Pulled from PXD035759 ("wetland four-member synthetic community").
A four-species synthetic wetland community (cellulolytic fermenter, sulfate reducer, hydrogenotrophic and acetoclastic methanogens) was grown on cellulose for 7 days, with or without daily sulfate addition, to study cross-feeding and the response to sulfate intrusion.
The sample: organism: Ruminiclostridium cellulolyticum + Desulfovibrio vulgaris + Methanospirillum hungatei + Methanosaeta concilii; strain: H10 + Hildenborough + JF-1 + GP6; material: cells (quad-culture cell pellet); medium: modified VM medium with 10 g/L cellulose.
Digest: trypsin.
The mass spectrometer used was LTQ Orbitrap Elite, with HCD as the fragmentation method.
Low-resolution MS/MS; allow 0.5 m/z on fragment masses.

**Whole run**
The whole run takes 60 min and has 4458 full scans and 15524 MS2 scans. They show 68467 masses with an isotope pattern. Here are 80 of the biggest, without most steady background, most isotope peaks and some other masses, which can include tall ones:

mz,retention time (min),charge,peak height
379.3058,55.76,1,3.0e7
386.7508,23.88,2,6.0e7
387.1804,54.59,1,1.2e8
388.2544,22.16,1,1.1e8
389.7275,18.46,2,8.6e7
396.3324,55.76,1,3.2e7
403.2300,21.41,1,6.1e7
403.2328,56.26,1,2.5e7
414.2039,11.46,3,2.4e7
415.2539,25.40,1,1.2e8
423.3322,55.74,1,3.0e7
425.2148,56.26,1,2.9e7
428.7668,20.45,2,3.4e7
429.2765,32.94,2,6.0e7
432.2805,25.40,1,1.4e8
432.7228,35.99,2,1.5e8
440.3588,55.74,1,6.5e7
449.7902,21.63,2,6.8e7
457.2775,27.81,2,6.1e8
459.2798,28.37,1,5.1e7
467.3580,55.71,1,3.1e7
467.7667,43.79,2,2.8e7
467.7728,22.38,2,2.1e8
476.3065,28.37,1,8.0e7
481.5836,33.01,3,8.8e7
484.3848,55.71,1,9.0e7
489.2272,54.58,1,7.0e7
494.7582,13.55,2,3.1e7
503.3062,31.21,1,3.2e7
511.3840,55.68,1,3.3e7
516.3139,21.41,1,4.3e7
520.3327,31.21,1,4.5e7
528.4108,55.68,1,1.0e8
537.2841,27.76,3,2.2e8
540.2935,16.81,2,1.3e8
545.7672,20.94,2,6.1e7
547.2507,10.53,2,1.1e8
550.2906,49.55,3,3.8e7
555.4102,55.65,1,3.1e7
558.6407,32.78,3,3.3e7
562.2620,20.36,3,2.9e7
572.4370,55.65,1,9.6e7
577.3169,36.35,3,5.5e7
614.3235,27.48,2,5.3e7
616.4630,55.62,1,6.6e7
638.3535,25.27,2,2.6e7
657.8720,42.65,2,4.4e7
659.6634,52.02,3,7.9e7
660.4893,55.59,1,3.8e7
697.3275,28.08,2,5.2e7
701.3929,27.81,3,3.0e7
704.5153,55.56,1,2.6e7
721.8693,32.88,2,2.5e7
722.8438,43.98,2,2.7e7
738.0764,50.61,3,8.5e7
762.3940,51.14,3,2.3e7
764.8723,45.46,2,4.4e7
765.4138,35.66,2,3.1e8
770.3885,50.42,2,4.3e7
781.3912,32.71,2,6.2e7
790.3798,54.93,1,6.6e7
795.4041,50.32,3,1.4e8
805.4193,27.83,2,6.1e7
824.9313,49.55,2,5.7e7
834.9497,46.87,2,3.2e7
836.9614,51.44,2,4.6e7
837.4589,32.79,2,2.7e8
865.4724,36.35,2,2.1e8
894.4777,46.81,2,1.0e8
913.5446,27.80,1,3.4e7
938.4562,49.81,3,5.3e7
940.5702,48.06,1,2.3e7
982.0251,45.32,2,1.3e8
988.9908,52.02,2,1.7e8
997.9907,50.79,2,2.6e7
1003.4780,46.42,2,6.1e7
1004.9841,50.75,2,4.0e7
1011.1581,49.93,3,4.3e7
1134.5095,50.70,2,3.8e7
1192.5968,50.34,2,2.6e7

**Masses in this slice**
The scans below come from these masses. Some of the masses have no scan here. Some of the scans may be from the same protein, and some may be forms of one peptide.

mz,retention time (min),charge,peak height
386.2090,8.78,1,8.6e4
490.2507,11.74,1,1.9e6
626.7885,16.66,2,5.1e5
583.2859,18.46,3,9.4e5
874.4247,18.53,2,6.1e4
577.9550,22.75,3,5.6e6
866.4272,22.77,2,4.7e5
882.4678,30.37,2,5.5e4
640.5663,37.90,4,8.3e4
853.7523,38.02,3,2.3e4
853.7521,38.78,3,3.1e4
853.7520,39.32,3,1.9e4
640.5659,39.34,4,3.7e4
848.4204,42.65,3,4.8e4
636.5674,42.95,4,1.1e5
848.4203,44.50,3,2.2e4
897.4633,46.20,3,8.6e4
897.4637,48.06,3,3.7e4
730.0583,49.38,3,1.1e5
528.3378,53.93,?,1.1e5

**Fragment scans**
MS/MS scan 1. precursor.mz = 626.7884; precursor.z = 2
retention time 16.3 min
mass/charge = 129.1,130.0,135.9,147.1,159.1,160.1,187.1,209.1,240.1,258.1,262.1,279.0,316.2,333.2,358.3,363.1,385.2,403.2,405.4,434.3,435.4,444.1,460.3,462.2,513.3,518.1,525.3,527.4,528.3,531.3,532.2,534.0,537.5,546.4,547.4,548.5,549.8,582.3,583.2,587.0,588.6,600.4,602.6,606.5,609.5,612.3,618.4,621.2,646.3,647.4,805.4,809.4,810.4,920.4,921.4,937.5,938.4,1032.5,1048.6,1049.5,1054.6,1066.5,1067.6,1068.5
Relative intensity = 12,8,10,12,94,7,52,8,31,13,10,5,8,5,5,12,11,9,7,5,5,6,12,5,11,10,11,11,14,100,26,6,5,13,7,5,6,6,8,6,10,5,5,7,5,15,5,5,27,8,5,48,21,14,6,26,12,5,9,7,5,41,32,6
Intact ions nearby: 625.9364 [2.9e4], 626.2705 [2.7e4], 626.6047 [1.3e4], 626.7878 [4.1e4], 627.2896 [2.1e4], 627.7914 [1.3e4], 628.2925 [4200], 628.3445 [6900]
Ion assignments: {"y1": 147.1, "y2": 262.1, "y3": 363.1, "y4": 434.3, "y5": 531.3, "y6": 646.3, "y7": 809.4, "y7++": 405.4, "y8": 937.5, "y9": 1066.5, "y10++": 583.2, "b2": 187.1, "b3": 316.2, "b4": 444.1, "y1-H2O": 129.1, "y5-H2O": 513.3, "y8-NH3": 920.4, "y8-H2O++": 460.3, "y9-H2O": 1048.6, "a2": 159.1, "imm. Y": 135.9, "y5 isotope": 532.2, "y6 isotope": 647.4, "y7 isotope": 810.4, "y8-NH3 isotope": 921.4, "y8 isotope": 938.4, "y9 isotope": 1067.6}
Leading candidate: SVEQYDPATDK
Confidence in the match: confident, 99%
Lower-ranked matches: none in contention

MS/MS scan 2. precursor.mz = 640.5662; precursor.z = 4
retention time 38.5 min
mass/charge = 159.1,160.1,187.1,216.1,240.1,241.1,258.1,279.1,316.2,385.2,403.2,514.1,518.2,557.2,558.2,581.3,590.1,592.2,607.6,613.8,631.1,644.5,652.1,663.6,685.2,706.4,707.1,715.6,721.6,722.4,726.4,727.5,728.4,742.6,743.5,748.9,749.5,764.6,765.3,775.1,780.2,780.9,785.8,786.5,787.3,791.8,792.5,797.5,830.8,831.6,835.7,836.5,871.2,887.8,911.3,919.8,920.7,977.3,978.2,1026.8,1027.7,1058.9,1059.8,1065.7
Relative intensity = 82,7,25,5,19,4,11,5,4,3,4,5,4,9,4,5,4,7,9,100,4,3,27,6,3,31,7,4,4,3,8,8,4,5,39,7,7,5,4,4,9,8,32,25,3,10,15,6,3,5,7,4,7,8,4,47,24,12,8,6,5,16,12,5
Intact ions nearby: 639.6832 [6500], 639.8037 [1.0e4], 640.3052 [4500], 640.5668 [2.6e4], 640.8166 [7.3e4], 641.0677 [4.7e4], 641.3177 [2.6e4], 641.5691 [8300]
Relative to scan 1, the neutral mass is about 1306.67 Da heavier. The peaks in common include scan 1's b2 and b3. Moved by the same mass, divided by the ion's charge: scan 1's y7++ to 1058.9 (y18++ here).
Ion assignments: {"y6": 726.4, "y7": 797.5, "y11++": 663.6, "y14++": 835.7, "y15++": 871.2, "y16++": 919.8, "y16+++": 613.8, "y17++": 977.3, "y17+++": 652.1, "y18++": 1058.9, "y18+++": 706.4, "y20+++": 791.8, "b2": 187.1, "b3": 316.2, "imm. W": 159.1}
Leading candidate: SVEQYDPATDKWITKAPM[Oxidation]TYAK
Confidence in the match: confident, 99%
Lower-ranked matches: none in contention

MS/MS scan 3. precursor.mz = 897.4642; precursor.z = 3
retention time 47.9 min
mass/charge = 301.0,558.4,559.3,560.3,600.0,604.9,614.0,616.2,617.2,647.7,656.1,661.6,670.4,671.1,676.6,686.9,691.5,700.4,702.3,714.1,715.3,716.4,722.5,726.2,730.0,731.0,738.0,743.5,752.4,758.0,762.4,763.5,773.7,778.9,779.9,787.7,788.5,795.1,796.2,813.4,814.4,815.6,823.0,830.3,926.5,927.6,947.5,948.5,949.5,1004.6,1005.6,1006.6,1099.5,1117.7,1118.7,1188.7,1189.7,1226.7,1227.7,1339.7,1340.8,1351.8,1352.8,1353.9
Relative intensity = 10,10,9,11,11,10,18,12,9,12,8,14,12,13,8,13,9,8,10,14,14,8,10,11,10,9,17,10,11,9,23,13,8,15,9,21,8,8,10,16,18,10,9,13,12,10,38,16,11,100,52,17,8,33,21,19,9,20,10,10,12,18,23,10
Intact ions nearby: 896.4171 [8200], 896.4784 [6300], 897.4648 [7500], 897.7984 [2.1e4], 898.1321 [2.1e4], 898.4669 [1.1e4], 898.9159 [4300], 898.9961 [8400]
Ion assignments: {"y6": 560.3, "y8": 762.4, "y10": 947.5, "y11": 1004.6, "y12": 1117.7, "y13": 1188.7, "y14": 1351.8, "y14++": 676.6, "b5": 616.2, "b7": 814.4, "b11": 1226.7, "b11++": 614.0, "b12": 1339.7, "b12++": 670.4, "b14++": 787.7, "y7 or b12-H2O++": 661.6, "y8 isotope": 763.5, "b7 isotope": 815.6, "y10 isotope": 948.5, "y11 isotope": 1005.6, "y12 isotope": 1118.7, "y13 isotope": 1189.7, "b11 isotope": 1227.7}
Leading candidate: YN[Deamidated]HEAVVLNGQIYAIGGQTTGAATLK
Confidence in the match: possible, 40%
Lower-ranked matches: YNHEAVVLN[Deamidated]GQIYAIGGQTTGAATLK (unlikely, 35%); YNHEAVVLNGQ[Deamidated]IYAIGGQTTGAATLK (unlikely, 5%); anything else (unlikely, 20%)

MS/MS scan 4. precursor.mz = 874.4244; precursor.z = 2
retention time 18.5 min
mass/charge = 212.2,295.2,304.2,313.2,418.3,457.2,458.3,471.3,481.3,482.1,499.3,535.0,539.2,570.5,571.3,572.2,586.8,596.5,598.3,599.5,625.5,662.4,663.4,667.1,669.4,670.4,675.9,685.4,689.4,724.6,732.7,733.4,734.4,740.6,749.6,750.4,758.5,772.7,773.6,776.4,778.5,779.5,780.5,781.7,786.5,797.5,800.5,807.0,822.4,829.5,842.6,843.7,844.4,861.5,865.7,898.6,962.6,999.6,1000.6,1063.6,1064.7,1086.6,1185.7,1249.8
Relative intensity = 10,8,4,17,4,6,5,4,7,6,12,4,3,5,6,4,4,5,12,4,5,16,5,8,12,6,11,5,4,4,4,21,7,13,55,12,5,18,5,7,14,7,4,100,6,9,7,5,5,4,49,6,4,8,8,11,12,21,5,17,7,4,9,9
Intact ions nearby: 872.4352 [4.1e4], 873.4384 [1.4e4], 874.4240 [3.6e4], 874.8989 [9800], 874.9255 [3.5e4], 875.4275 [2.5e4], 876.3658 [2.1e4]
Ion assignments: {"y4": 418.3, "y6": 662.4, "y7": 733.4, "y8": 861.5, "y9": 962.6, "y10": 1063.6, "y11": 1249.8, "y11++": 625.5, "y12++": 675.9, "y14++": 781.7, "b5": 499.3, "b6": 685.4, "b7": 786.5, "b10": 1086.6, "y12-H2O++": 667.1, "y14-H2O++": 772.7, "b5-H2O": 481.3, "a5": 471.3, "a7": 758.5, "parent-H2O++": 865.7, "y6 isotope": 663.4, "y7 isotope": 734.4, "y10 isotope": 1064.7}
Leading candidate: ADPNTWTTKAPM[Oxidation]ATAR
Confidence in the match: confident, 99%
Lower-ranked matches: none in contention

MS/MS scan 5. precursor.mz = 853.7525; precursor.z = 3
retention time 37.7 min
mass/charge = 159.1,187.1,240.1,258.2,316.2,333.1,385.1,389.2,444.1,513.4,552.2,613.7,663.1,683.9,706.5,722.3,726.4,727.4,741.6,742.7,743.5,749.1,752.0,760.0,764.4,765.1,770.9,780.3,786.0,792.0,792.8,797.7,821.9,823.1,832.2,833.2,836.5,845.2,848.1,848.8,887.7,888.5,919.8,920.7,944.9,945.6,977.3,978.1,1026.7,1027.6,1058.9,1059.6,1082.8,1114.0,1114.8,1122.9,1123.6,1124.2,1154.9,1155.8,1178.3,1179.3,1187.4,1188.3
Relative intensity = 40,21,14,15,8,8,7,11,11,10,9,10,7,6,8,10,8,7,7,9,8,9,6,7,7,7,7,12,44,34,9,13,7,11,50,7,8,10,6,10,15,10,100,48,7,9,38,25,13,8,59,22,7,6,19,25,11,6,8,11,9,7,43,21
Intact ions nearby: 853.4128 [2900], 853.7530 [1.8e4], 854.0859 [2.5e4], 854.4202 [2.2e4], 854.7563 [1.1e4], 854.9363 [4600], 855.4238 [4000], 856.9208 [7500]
The same neutral mass as scan 2, at another charge. The peaks in common include scan 2's b3, y6, y7, y16++, y16+++, y17++, y18++ and y20+++.
Ion assignments: {"y6": 726.4, "y7": 797.7, "y9": 1026.7, "y16++": 919.8, "y16+++": 613.7, "y17++": 977.3, "y18++": 1058.9, "y19++": 1122.9, "y19+++": 749.1, "y20++": 1187.4, "y20+++": 792.0, "b2": 187.1, "b3": 316.2, "b4": 444.1, "b6": 722.3, "y20-H2O++": 1178.3, "parent-H2O+++": 848.1, "imm. W": 159.1, "y9 isotope": 1027.6}
Leading candidate: SVEQYDPATDKWITKAPM[Oxidation]TYAK
Confidence in the match: probable, 90%
Lower-ranked matches: none in contention

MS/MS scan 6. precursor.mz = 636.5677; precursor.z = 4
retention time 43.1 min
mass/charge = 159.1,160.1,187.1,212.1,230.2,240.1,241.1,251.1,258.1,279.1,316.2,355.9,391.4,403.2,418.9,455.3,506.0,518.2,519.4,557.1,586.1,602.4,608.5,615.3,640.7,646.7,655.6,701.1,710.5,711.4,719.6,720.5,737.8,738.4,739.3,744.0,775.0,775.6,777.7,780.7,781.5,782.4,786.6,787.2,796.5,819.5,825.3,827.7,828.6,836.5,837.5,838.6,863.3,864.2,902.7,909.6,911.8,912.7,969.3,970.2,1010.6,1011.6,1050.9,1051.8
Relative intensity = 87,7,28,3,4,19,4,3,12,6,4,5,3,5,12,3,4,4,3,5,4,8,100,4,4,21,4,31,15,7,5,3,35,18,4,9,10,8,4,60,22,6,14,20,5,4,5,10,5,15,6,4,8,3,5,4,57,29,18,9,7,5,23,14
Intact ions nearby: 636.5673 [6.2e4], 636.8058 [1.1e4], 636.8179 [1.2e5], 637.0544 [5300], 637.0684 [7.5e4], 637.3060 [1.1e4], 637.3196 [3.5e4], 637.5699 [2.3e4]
Compared with scan 5, this peptide measures about 15.99 Da lighter. Shared peaks include scan 5's b2 and b3. Moved by the same mass, divided by the ion's charge: that scan's y6 to 710.5, y7 to 781.5, y9 to 1010.6, y16++ to 911.8, y16+++ to 608.5.
Ion assignments: {"y6": 710.5, "y6++": 355.9, "y7": 781.5, "y7++": 391.4, "y8": 909.6, "y9": 1010.6, "y11++": 655.6, "y12++": 719.6, "y14++": 827.7, "y15++": 863.3, "y16++": 911.8, "y16+++": 608.5, "y17++": 969.3, "y18++": 1050.9, "y18+++": 701.1, "y20+++": 786.6, "b2": 187.1, "b3": 316.2, "b7": 819.5, "y17+++ or y11-H2O++": 646.7, "imm. W": 159.1, "y6 isotope": 711.4, "y7 isotope": 782.4, "y9 isotope": 1011.6}
Leading candidate: SVEQYDPATDKWITKAPMTYAK
Confidence in the match: confident, 99%
Lower-ranked matches: none in contention

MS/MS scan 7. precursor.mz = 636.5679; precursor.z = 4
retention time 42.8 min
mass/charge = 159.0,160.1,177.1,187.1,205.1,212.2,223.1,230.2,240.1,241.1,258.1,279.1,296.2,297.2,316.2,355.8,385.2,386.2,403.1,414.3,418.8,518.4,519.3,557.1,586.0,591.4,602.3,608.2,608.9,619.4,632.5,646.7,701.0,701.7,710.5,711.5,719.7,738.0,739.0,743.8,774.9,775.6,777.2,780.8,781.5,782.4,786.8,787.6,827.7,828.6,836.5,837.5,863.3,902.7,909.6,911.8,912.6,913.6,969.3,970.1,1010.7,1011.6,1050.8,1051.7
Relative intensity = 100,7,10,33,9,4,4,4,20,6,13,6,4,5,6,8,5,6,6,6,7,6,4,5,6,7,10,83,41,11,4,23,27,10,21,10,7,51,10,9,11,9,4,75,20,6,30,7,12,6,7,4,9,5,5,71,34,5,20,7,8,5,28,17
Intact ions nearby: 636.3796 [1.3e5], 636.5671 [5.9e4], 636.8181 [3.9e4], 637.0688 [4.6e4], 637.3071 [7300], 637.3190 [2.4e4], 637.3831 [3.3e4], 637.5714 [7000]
Same precursor as scan 6 and at about the same time. The peaks in common include that scan's y14++, y15++, y16++, y16+++, y17++, y18++, y18+++ and y20+++.
Ion assignments: {"y6": 710.5, "y6++": 355.8, "y7": 781.5, "y8": 909.6, "y9": 1010.7, "y12++": 719.7, "y13++": 777.2, "y14++": 827.7, "y15++": 863.3, "y16++": 911.8, "y16+++": 608.2, "y17++": 969.3, "y18++": 1050.8, "y18+++": 701.0, "y19+++": 743.8, "y20+++": 786.8, "b2": 187.1, "b3": 316.2, "b11-H2O++": 608.9, "y17+++ or y11-H2O++": 646.7, "imm. W": 159.0, "y6 isotope": 711.5, "y7 isotope": 782.4, "y9 isotope": 1011.6}
Leading candidate: SVEQYDPATDKWITKAPMTYAK
Confidence in the match: confident, 99%
Lower-ranked matches: none in contention

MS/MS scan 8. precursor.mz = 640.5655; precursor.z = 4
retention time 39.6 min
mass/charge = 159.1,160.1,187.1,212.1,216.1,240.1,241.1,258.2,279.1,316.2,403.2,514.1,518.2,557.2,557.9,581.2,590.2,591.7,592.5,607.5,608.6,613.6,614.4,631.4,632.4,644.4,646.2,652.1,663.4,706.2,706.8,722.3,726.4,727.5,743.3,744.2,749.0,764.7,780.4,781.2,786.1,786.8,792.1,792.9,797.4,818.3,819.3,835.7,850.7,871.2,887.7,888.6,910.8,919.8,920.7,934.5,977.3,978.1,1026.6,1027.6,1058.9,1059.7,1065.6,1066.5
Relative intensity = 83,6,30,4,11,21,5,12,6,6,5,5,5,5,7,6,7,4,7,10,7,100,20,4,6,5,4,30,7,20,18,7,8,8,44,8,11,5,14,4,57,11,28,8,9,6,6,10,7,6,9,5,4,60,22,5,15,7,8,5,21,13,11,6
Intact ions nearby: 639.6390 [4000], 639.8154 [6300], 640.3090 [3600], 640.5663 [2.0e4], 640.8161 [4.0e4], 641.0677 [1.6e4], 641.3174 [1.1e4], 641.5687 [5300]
Same neutral mass as scan 5, in a different charge state, but 2 min later. The peaks in common include scan 5's y7, y9, y16++, y16+++, y17++, y18++, y19+++ and y20+++.
Ion assignments: {"y6": 726.4, "y7": 797.4, "y9": 1026.6, "y11++": 663.4, "y12++": 727.5, "y14++": 835.7, "y15++": 871.2, "y16++": 919.8, "y16+++": 613.6, "y17++": 977.3, "y17+++": 652.1, "y18++": 1058.9, "y18+++": 706.2, "y19+++": 749.0, "y20+++": 792.1, "b2": 187.1, "b3": 316.2, "b6": 722.3, "y7-NH3": 780.4, "b5-NH3": 590.2, "y16-H2O+++ or b5": 607.5, "imm. W": 159.1, "y9 isotope": 1027.6}
Leading candidate: SVEQYDPATDKWITKAPM[Oxidation]TYAK
Confidence in the match: confident, 99%
Lower-ranked matches: none in contention

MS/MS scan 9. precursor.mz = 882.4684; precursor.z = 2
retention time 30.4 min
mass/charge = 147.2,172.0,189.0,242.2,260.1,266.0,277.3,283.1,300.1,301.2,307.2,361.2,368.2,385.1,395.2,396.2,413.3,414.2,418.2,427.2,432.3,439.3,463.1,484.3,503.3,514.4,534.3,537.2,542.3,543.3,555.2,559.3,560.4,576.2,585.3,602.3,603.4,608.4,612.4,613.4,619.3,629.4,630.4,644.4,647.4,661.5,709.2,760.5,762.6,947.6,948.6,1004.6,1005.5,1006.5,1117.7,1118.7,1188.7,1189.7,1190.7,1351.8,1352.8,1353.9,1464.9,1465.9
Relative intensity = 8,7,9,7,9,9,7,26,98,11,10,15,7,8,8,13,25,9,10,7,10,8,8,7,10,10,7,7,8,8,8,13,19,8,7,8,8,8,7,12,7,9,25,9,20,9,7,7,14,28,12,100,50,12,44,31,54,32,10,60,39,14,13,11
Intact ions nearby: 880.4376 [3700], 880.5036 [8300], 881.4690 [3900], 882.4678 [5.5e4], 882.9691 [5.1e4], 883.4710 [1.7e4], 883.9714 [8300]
Ion assignments: {"y1": 147.2, "y2": 260.1, "y3": 361.2, "y4": 432.3, "y5": 503.3, "y6": 560.4, "y7": 661.5, "y8": 762.6, "y10": 947.6, "y11": 1004.6, "y12": 1117.7, "y13": 1188.7, "y14": 1351.8, "y15": 1464.9, "b2": 172.0, "b3": 300.1, "b4": 413.3, "b5": 576.2, "b6": 647.4, "b7": 760.5, "y2-H2O": 242.2, "y6-H2O": 542.3, "y7-NH3": 644.4, "b3-NH3": 283.1, "b4-H2O": 395.2, "b4-NH3": 396.2, "b5-NH3": 559.3, "b6-H2O": 629.4, "b6-NH3": 630.4, "a6": 619.3, "b4 isotope": 414.2, "y10 isotope": 948.6, "y11 isotope": 1005.5, "y12 isotope": 1118.7, "y13 isotope": 1189.7, "y14 isotope": 1352.8, "y15 isotope": 1465.9}
Leading candidate: NGQIYAIGGQTTGAATLK
Confidence in the match: confident, 99%
Lower-ranked matches: none in contention

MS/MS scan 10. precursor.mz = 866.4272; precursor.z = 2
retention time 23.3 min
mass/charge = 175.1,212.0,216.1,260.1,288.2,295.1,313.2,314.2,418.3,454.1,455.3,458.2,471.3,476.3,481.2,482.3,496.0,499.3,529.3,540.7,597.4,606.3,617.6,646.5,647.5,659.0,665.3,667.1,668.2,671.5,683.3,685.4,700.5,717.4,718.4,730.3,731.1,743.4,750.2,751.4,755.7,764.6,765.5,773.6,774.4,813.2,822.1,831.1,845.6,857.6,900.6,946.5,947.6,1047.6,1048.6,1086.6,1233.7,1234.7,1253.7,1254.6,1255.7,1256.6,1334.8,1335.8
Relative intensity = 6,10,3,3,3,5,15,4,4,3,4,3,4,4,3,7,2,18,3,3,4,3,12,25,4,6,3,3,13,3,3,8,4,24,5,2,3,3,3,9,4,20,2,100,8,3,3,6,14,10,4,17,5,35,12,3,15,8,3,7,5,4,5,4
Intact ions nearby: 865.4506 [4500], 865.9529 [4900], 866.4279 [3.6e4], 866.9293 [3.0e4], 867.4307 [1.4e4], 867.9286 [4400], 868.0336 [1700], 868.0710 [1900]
Against scan 4, this peptide measures about 15.99 Da lighter. Recurring here: that scan's b5, b6, b10 and y4. Moved by the same mass: that scan's y6 to 646.5, y7 to 717.4, y8 to 845.6, y9 to 946.5, y10 to 1047.6.
Ion assignments: {"y1": 175.1, "y4": 418.3, "y6": 646.5, "y7": 717.4, "y8": 845.6, "y9": 946.5, "y10": 1047.6, "y11": 1233.7, "y11++": 617.6, "y12": 1334.8, "y12++": 668.2, "y14++": 773.6, "y15++": 831.1, "b5": 499.3, "b6": 685.4, "b10": 1086.6, "y14-H2O++": 764.6, "b5-H2O": 481.2, "b5-NH3": 482.3, "a5": 471.3, "parent-H2O++": 857.6, "y6 isotope": 647.5, "y7 isotope": 718.4, "y9 isotope": 947.6, "y10 isotope": 1048.6, "y11 isotope": 1234.7, "y12 isotope": 1335.8}
Leading candidate: ADPNTWTTKAPMATAR
Confidence in the match: confident, 99%
Lower-ranked matches: none in contention

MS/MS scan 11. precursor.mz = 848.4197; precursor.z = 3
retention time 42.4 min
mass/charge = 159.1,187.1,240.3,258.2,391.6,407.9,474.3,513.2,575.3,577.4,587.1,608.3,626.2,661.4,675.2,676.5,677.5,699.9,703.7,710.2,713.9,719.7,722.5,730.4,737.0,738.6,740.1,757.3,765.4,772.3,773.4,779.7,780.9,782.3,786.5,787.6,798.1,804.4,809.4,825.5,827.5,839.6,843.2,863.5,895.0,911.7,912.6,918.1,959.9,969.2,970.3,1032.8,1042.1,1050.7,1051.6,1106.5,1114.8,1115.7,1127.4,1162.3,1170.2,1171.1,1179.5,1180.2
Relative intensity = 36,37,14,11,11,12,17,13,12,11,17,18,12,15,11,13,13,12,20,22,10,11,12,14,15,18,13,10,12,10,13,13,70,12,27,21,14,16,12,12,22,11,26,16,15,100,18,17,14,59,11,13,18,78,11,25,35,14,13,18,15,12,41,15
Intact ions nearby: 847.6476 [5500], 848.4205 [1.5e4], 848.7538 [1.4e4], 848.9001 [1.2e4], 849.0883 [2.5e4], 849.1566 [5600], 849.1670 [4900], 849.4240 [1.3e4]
Same neutral mass as scan 6, in a different charge state. Recurring here: scan 6's y6, y12++, y14++, y16++, y16+++, y17++, y18++ and y20+++.
Ion assignments: {"y6": 710.2, "y12++": 719.7, "y14++": 827.5, "y16++": 911.7, "y16+++": 608.3, "y17++": 969.2, "y18++": 1050.7, "y19++": 1114.8, "y20++": 1179.5, "y20+++": 786.5, "b2": 187.1, "b6": 722.5, "b10": 1106.5, "imm. W": 159.1}
Leading candidate: SVEQYDPATDKWITKAPMTYAK
Confidence in the match: probable, 90%
Lower-ranked matches: none in contention

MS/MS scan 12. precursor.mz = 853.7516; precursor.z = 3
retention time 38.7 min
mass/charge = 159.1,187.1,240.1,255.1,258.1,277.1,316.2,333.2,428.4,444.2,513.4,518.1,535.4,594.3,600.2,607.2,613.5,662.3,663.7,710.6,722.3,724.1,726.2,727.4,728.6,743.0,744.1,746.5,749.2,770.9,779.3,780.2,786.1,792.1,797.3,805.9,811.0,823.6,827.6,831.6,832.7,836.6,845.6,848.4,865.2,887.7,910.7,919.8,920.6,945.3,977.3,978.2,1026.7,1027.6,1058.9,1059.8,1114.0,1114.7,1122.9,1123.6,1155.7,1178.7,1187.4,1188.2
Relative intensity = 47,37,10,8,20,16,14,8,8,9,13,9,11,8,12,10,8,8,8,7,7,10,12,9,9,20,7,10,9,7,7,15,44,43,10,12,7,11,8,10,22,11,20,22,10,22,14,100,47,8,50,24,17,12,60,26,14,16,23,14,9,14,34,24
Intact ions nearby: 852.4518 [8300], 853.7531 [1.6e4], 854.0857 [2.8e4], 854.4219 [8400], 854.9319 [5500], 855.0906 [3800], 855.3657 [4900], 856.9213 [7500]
Same neutral mass as scan 8, at another charge. Shared peaks include scan 8's y7, y9, y11++, y16++, y16+++, y17++, y18++ and y20+++.
Ion assignments: {"y6": 726.2, "y7": 797.3, "y9": 1026.7, "y11++": 663.7, "y16++": 919.8, "y16+++": 613.5, "y17++": 977.3, "y18++": 1058.9, "y19++": 1122.9, "y20++": 1187.4, "y20+++": 792.1, "b2": 187.1, "b3": 316.2, "b4": 444.2, "b5": 607.2, "b6": 722.3, "y7-H2O": 779.3, "imm. W": 159.1, "y9 isotope": 1027.6}
Leading candidate: SVEQYDPATDKWITKAPM[Oxidation]TYAK
Confidence in the match: confident, 99%
Lower-ranked matches: none in contention

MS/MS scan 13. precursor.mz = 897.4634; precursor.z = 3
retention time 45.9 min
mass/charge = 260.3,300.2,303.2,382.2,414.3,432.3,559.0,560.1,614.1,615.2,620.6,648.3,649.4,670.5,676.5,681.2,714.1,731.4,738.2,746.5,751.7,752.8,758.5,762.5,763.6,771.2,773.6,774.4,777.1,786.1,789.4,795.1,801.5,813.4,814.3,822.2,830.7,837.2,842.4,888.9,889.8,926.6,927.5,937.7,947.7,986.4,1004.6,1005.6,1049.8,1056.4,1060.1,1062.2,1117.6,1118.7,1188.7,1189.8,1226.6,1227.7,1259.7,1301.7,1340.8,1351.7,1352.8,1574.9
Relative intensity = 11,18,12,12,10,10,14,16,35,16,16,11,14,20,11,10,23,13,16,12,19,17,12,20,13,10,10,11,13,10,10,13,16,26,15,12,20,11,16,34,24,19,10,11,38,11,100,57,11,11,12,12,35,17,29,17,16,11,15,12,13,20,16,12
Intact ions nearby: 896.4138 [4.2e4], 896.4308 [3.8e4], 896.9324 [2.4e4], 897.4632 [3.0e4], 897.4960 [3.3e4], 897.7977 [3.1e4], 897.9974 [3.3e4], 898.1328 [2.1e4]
Against scan 9, the neutral mass is about 926.45 Da heavier. Shared peaks include scan 9's y4, y6, y8, y10, y11, y12, y13 and y14. Moved by the same mass: scan 9's b3 to 1226.6 (b11 here).
Ion assignments: {"y2": 260.3, "y4": 432.3, "y6": 560.1, "y8": 762.5, "y10": 947.7, "y11": 1004.6, "y12": 1117.6, "y13": 1188.7, "y14": 1351.7, "y14++": 676.5, "b7": 813.4, "b8": 926.6, "b11": 1226.6, "b11++": 614.1, "b12++": 670.5, "y4-H2O": 414.3, "y8 isotope": 763.6, "b7 isotope": 814.3, "b8 isotope": 927.5, "y11 isotope": 1005.6, "y12 isotope": 1118.7, "y13 isotope": 1189.8, "b11 isotope": 1227.7, "y14 isotope": 1352.8}
Leading candidate: YNHEAVVLN[Deamidated]GQIYAIGGQTTGAATLK
Confidence in the match: likely, 75%
Lower-ranked matches: YNHEAVVLNGQ[Deamidated]IYAIGGQTTGAATLK (unlikely, 10%)

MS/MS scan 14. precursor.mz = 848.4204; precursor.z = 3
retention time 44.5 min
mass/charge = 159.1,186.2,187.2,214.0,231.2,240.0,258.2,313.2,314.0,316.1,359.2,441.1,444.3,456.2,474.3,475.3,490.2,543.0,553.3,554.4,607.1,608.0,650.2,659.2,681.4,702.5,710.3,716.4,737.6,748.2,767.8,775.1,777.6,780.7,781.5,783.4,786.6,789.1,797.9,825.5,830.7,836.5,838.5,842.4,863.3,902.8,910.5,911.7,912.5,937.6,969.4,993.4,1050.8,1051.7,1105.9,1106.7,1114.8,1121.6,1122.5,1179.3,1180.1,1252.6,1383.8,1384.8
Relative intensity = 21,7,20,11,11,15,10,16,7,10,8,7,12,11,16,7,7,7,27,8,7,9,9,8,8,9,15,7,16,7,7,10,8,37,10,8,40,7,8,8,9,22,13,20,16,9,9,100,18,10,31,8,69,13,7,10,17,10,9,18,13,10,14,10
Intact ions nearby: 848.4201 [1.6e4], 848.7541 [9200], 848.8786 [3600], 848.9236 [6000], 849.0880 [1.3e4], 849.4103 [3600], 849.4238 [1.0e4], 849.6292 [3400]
The same precursor as scan 11, but 2 min later. Recurring here: that scan's b2, y6, y16++, y17++, y18++, y19++, y20++ and y20+++.
Ion assignments: {"y6": 710.3, "y15++": 863.3, "y16++": 911.7, "y17++": 969.4, "y18++": 1050.8, "y19++": 1114.8, "y20++": 1179.3, "y20+++": 786.6, "b2": 187.2, "b3": 316.1, "b4": 444.3, "b5": 607.1, "y16-H2O++": 902.8, "y20-H2O+++": 780.7, "b10 or y10-NH3": 1106.7, "imm. W": 159.1}
Leading candidate: SVEQYDPATDKWITKAPMTYAK
Confidence in the match: probable, 90%
Lower-ranked matches: none in contention

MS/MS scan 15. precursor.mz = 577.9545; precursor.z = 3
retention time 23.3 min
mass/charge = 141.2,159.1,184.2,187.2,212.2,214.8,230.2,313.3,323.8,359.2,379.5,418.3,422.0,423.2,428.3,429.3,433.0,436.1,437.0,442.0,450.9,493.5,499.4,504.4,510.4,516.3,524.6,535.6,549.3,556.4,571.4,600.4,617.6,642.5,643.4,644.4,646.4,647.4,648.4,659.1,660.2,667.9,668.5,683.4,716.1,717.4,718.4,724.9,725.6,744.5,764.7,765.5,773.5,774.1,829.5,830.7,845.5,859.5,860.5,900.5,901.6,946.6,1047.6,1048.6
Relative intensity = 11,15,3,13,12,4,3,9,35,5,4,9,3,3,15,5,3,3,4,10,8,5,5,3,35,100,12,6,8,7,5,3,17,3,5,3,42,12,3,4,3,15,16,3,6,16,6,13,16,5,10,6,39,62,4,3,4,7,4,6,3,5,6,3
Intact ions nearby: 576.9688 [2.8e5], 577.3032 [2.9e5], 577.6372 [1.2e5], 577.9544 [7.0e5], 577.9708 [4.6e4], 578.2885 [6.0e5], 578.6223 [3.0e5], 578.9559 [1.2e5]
The same neutral mass as scan 10, in a different charge state and at about the same time. The peaks in common include scan 10's y6, y7, y8, y9, y10, y11++, y12++ and y14++.
Ion assignments: {"y4": 418.3, "y5": 549.3, "y6": 646.4, "y6++": 323.8, "y7": 717.4, "y7++": 359.2, "y8": 845.5, "y8++": 423.2, "y9": 946.6, "y10": 1047.6, "y10++": 524.6, "y11++": 617.6, "y12++": 667.9, "y13++": 724.9, "y14++": 773.5, "y14+++": 516.3, "b2": 187.2, "y6 isotope": 647.4, "y7 isotope": 718.4, "y10 isotope": 1048.6}
Leading candidate: ADPNTWTTKAPMATAR
Confidence in the match: confident, 99%
Lower-ranked matches: none in contention

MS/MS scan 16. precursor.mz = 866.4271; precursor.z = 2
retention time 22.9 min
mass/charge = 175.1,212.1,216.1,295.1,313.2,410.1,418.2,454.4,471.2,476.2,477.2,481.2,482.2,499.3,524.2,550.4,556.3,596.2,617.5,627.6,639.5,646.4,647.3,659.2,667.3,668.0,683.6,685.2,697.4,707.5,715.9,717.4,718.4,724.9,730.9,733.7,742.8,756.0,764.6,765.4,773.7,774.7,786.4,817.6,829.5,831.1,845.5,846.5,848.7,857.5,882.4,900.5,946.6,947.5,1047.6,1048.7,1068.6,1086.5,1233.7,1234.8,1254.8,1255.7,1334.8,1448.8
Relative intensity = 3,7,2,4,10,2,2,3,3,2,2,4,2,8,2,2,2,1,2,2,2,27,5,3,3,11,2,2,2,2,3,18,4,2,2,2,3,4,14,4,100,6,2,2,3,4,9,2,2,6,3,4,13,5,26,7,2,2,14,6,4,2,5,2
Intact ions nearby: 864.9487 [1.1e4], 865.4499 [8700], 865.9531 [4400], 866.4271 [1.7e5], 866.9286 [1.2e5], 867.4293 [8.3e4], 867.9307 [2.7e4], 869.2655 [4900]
The same precursor as scan 10 and at about the same time. Shared peaks include that scan's y8, y9, y10, y11, y12, y12++, y14++ and y15++.
Ion assignments: {"y1": 175.1, "y6": 646.4, "y7": 717.4, "y8": 845.5, "y9": 946.6, "y10": 1047.6, "y11": 1233.7, "y12": 1334.8, "y12++": 668.0, "y13++": 724.9, "y14++": 773.7, "y15++": 831.1, "b5": 499.3, "b7": 786.4, "b10": 1086.5, "y13-H2O++": 715.9, "y14-H2O++": 764.6, "b5-H2O": 481.2, "b6-H2O": 667.3, "b10-H2O": 1068.6, "a5": 471.2, "parent-H2O++": 857.5, "y6 isotope": 647.3, "y7 isotope": 718.4, "y8 isotope": 846.5, "y9 isotope": 947.5, "y10 isotope": 1048.7, "y11 isotope": 1234.8}
Leading candidate: ADPNTWTTKAPMATAR
Confidence in the match: confident, 99%
Lower-ranked matches: none in contention

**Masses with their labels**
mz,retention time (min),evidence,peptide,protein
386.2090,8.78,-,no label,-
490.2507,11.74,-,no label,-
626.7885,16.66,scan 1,SVEQYDPATDK,Kelch repeat protein (B8I4E2)
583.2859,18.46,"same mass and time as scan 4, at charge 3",ADPNTWTTKAPM[Oxidation]ATAR,Kelch repeat protein (B8I4E2)
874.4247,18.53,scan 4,ADPNTWTTKAPM[Oxidation]ATAR,Kelch repeat protein (B8I4E2)
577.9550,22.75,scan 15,ADPNTWTTKAPMATAR,Kelch repeat protein (B8I4E2)
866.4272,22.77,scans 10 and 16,ADPNTWTTKAPMATAR,Kelch repeat protein (B8I4E2)
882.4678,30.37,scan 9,NGQIYAIGGQTTGAATLK,Kelch repeat protein (B8I4E2)
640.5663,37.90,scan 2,SVEQYDPATDKWITKAPM[Oxidation]TYAK,Kelch repeat protein (B8I4E2)
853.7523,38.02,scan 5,SVEQYDPATDKWITKAPM[Oxidation]TYAK,Kelch repeat protein (B8I4E2)
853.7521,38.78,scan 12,SVEQYDPATDKWITKAPM[Oxidation]TYAK,Kelch repeat protein (B8I4E2)
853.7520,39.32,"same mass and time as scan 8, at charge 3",SVEQYDPATDKWITKAPM[Oxidation]TYAK,Kelch repeat protein (B8I4E2)
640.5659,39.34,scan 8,SVEQYDPATDKWITKAPM[Oxidation]TYAK,Kelch repeat protein (B8I4E2)
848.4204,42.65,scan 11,SVEQYDPATDKWITKAPMTYAK,Kelch repeat protein (B8I4E2)
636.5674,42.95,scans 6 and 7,SVEQYDPATDKWITKAPMTYAK,Kelch repeat protein (B8I4E2)
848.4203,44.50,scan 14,SVEQYDPATDKWITKAPMTYAK,Kelch repeat protein (B8I4E2)
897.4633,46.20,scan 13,YNHEAVVLN[Deamidated]GQIYAIGGQTTGAATLK (site uncertain),Kelch repeat protein (B8I4E2)
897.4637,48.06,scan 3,YN[Deamidated]HEAVVLNGQIYAIGGQTTGAATLK (only a guess),"Kelch repeat protein (B8I4E2), if the peptide is right"
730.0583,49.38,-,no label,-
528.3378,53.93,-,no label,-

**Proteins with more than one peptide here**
- Scans 1, 2, 4, 5, 6, 7, 8, 9, 10, 11, 12, 13, 14, 15 and 16: 5 peptides of Kelch repeat protein (Ccel_0108, B8I4E2). These scans cover residues 29-92 of its 445 residues. Scan 3 may belong here too.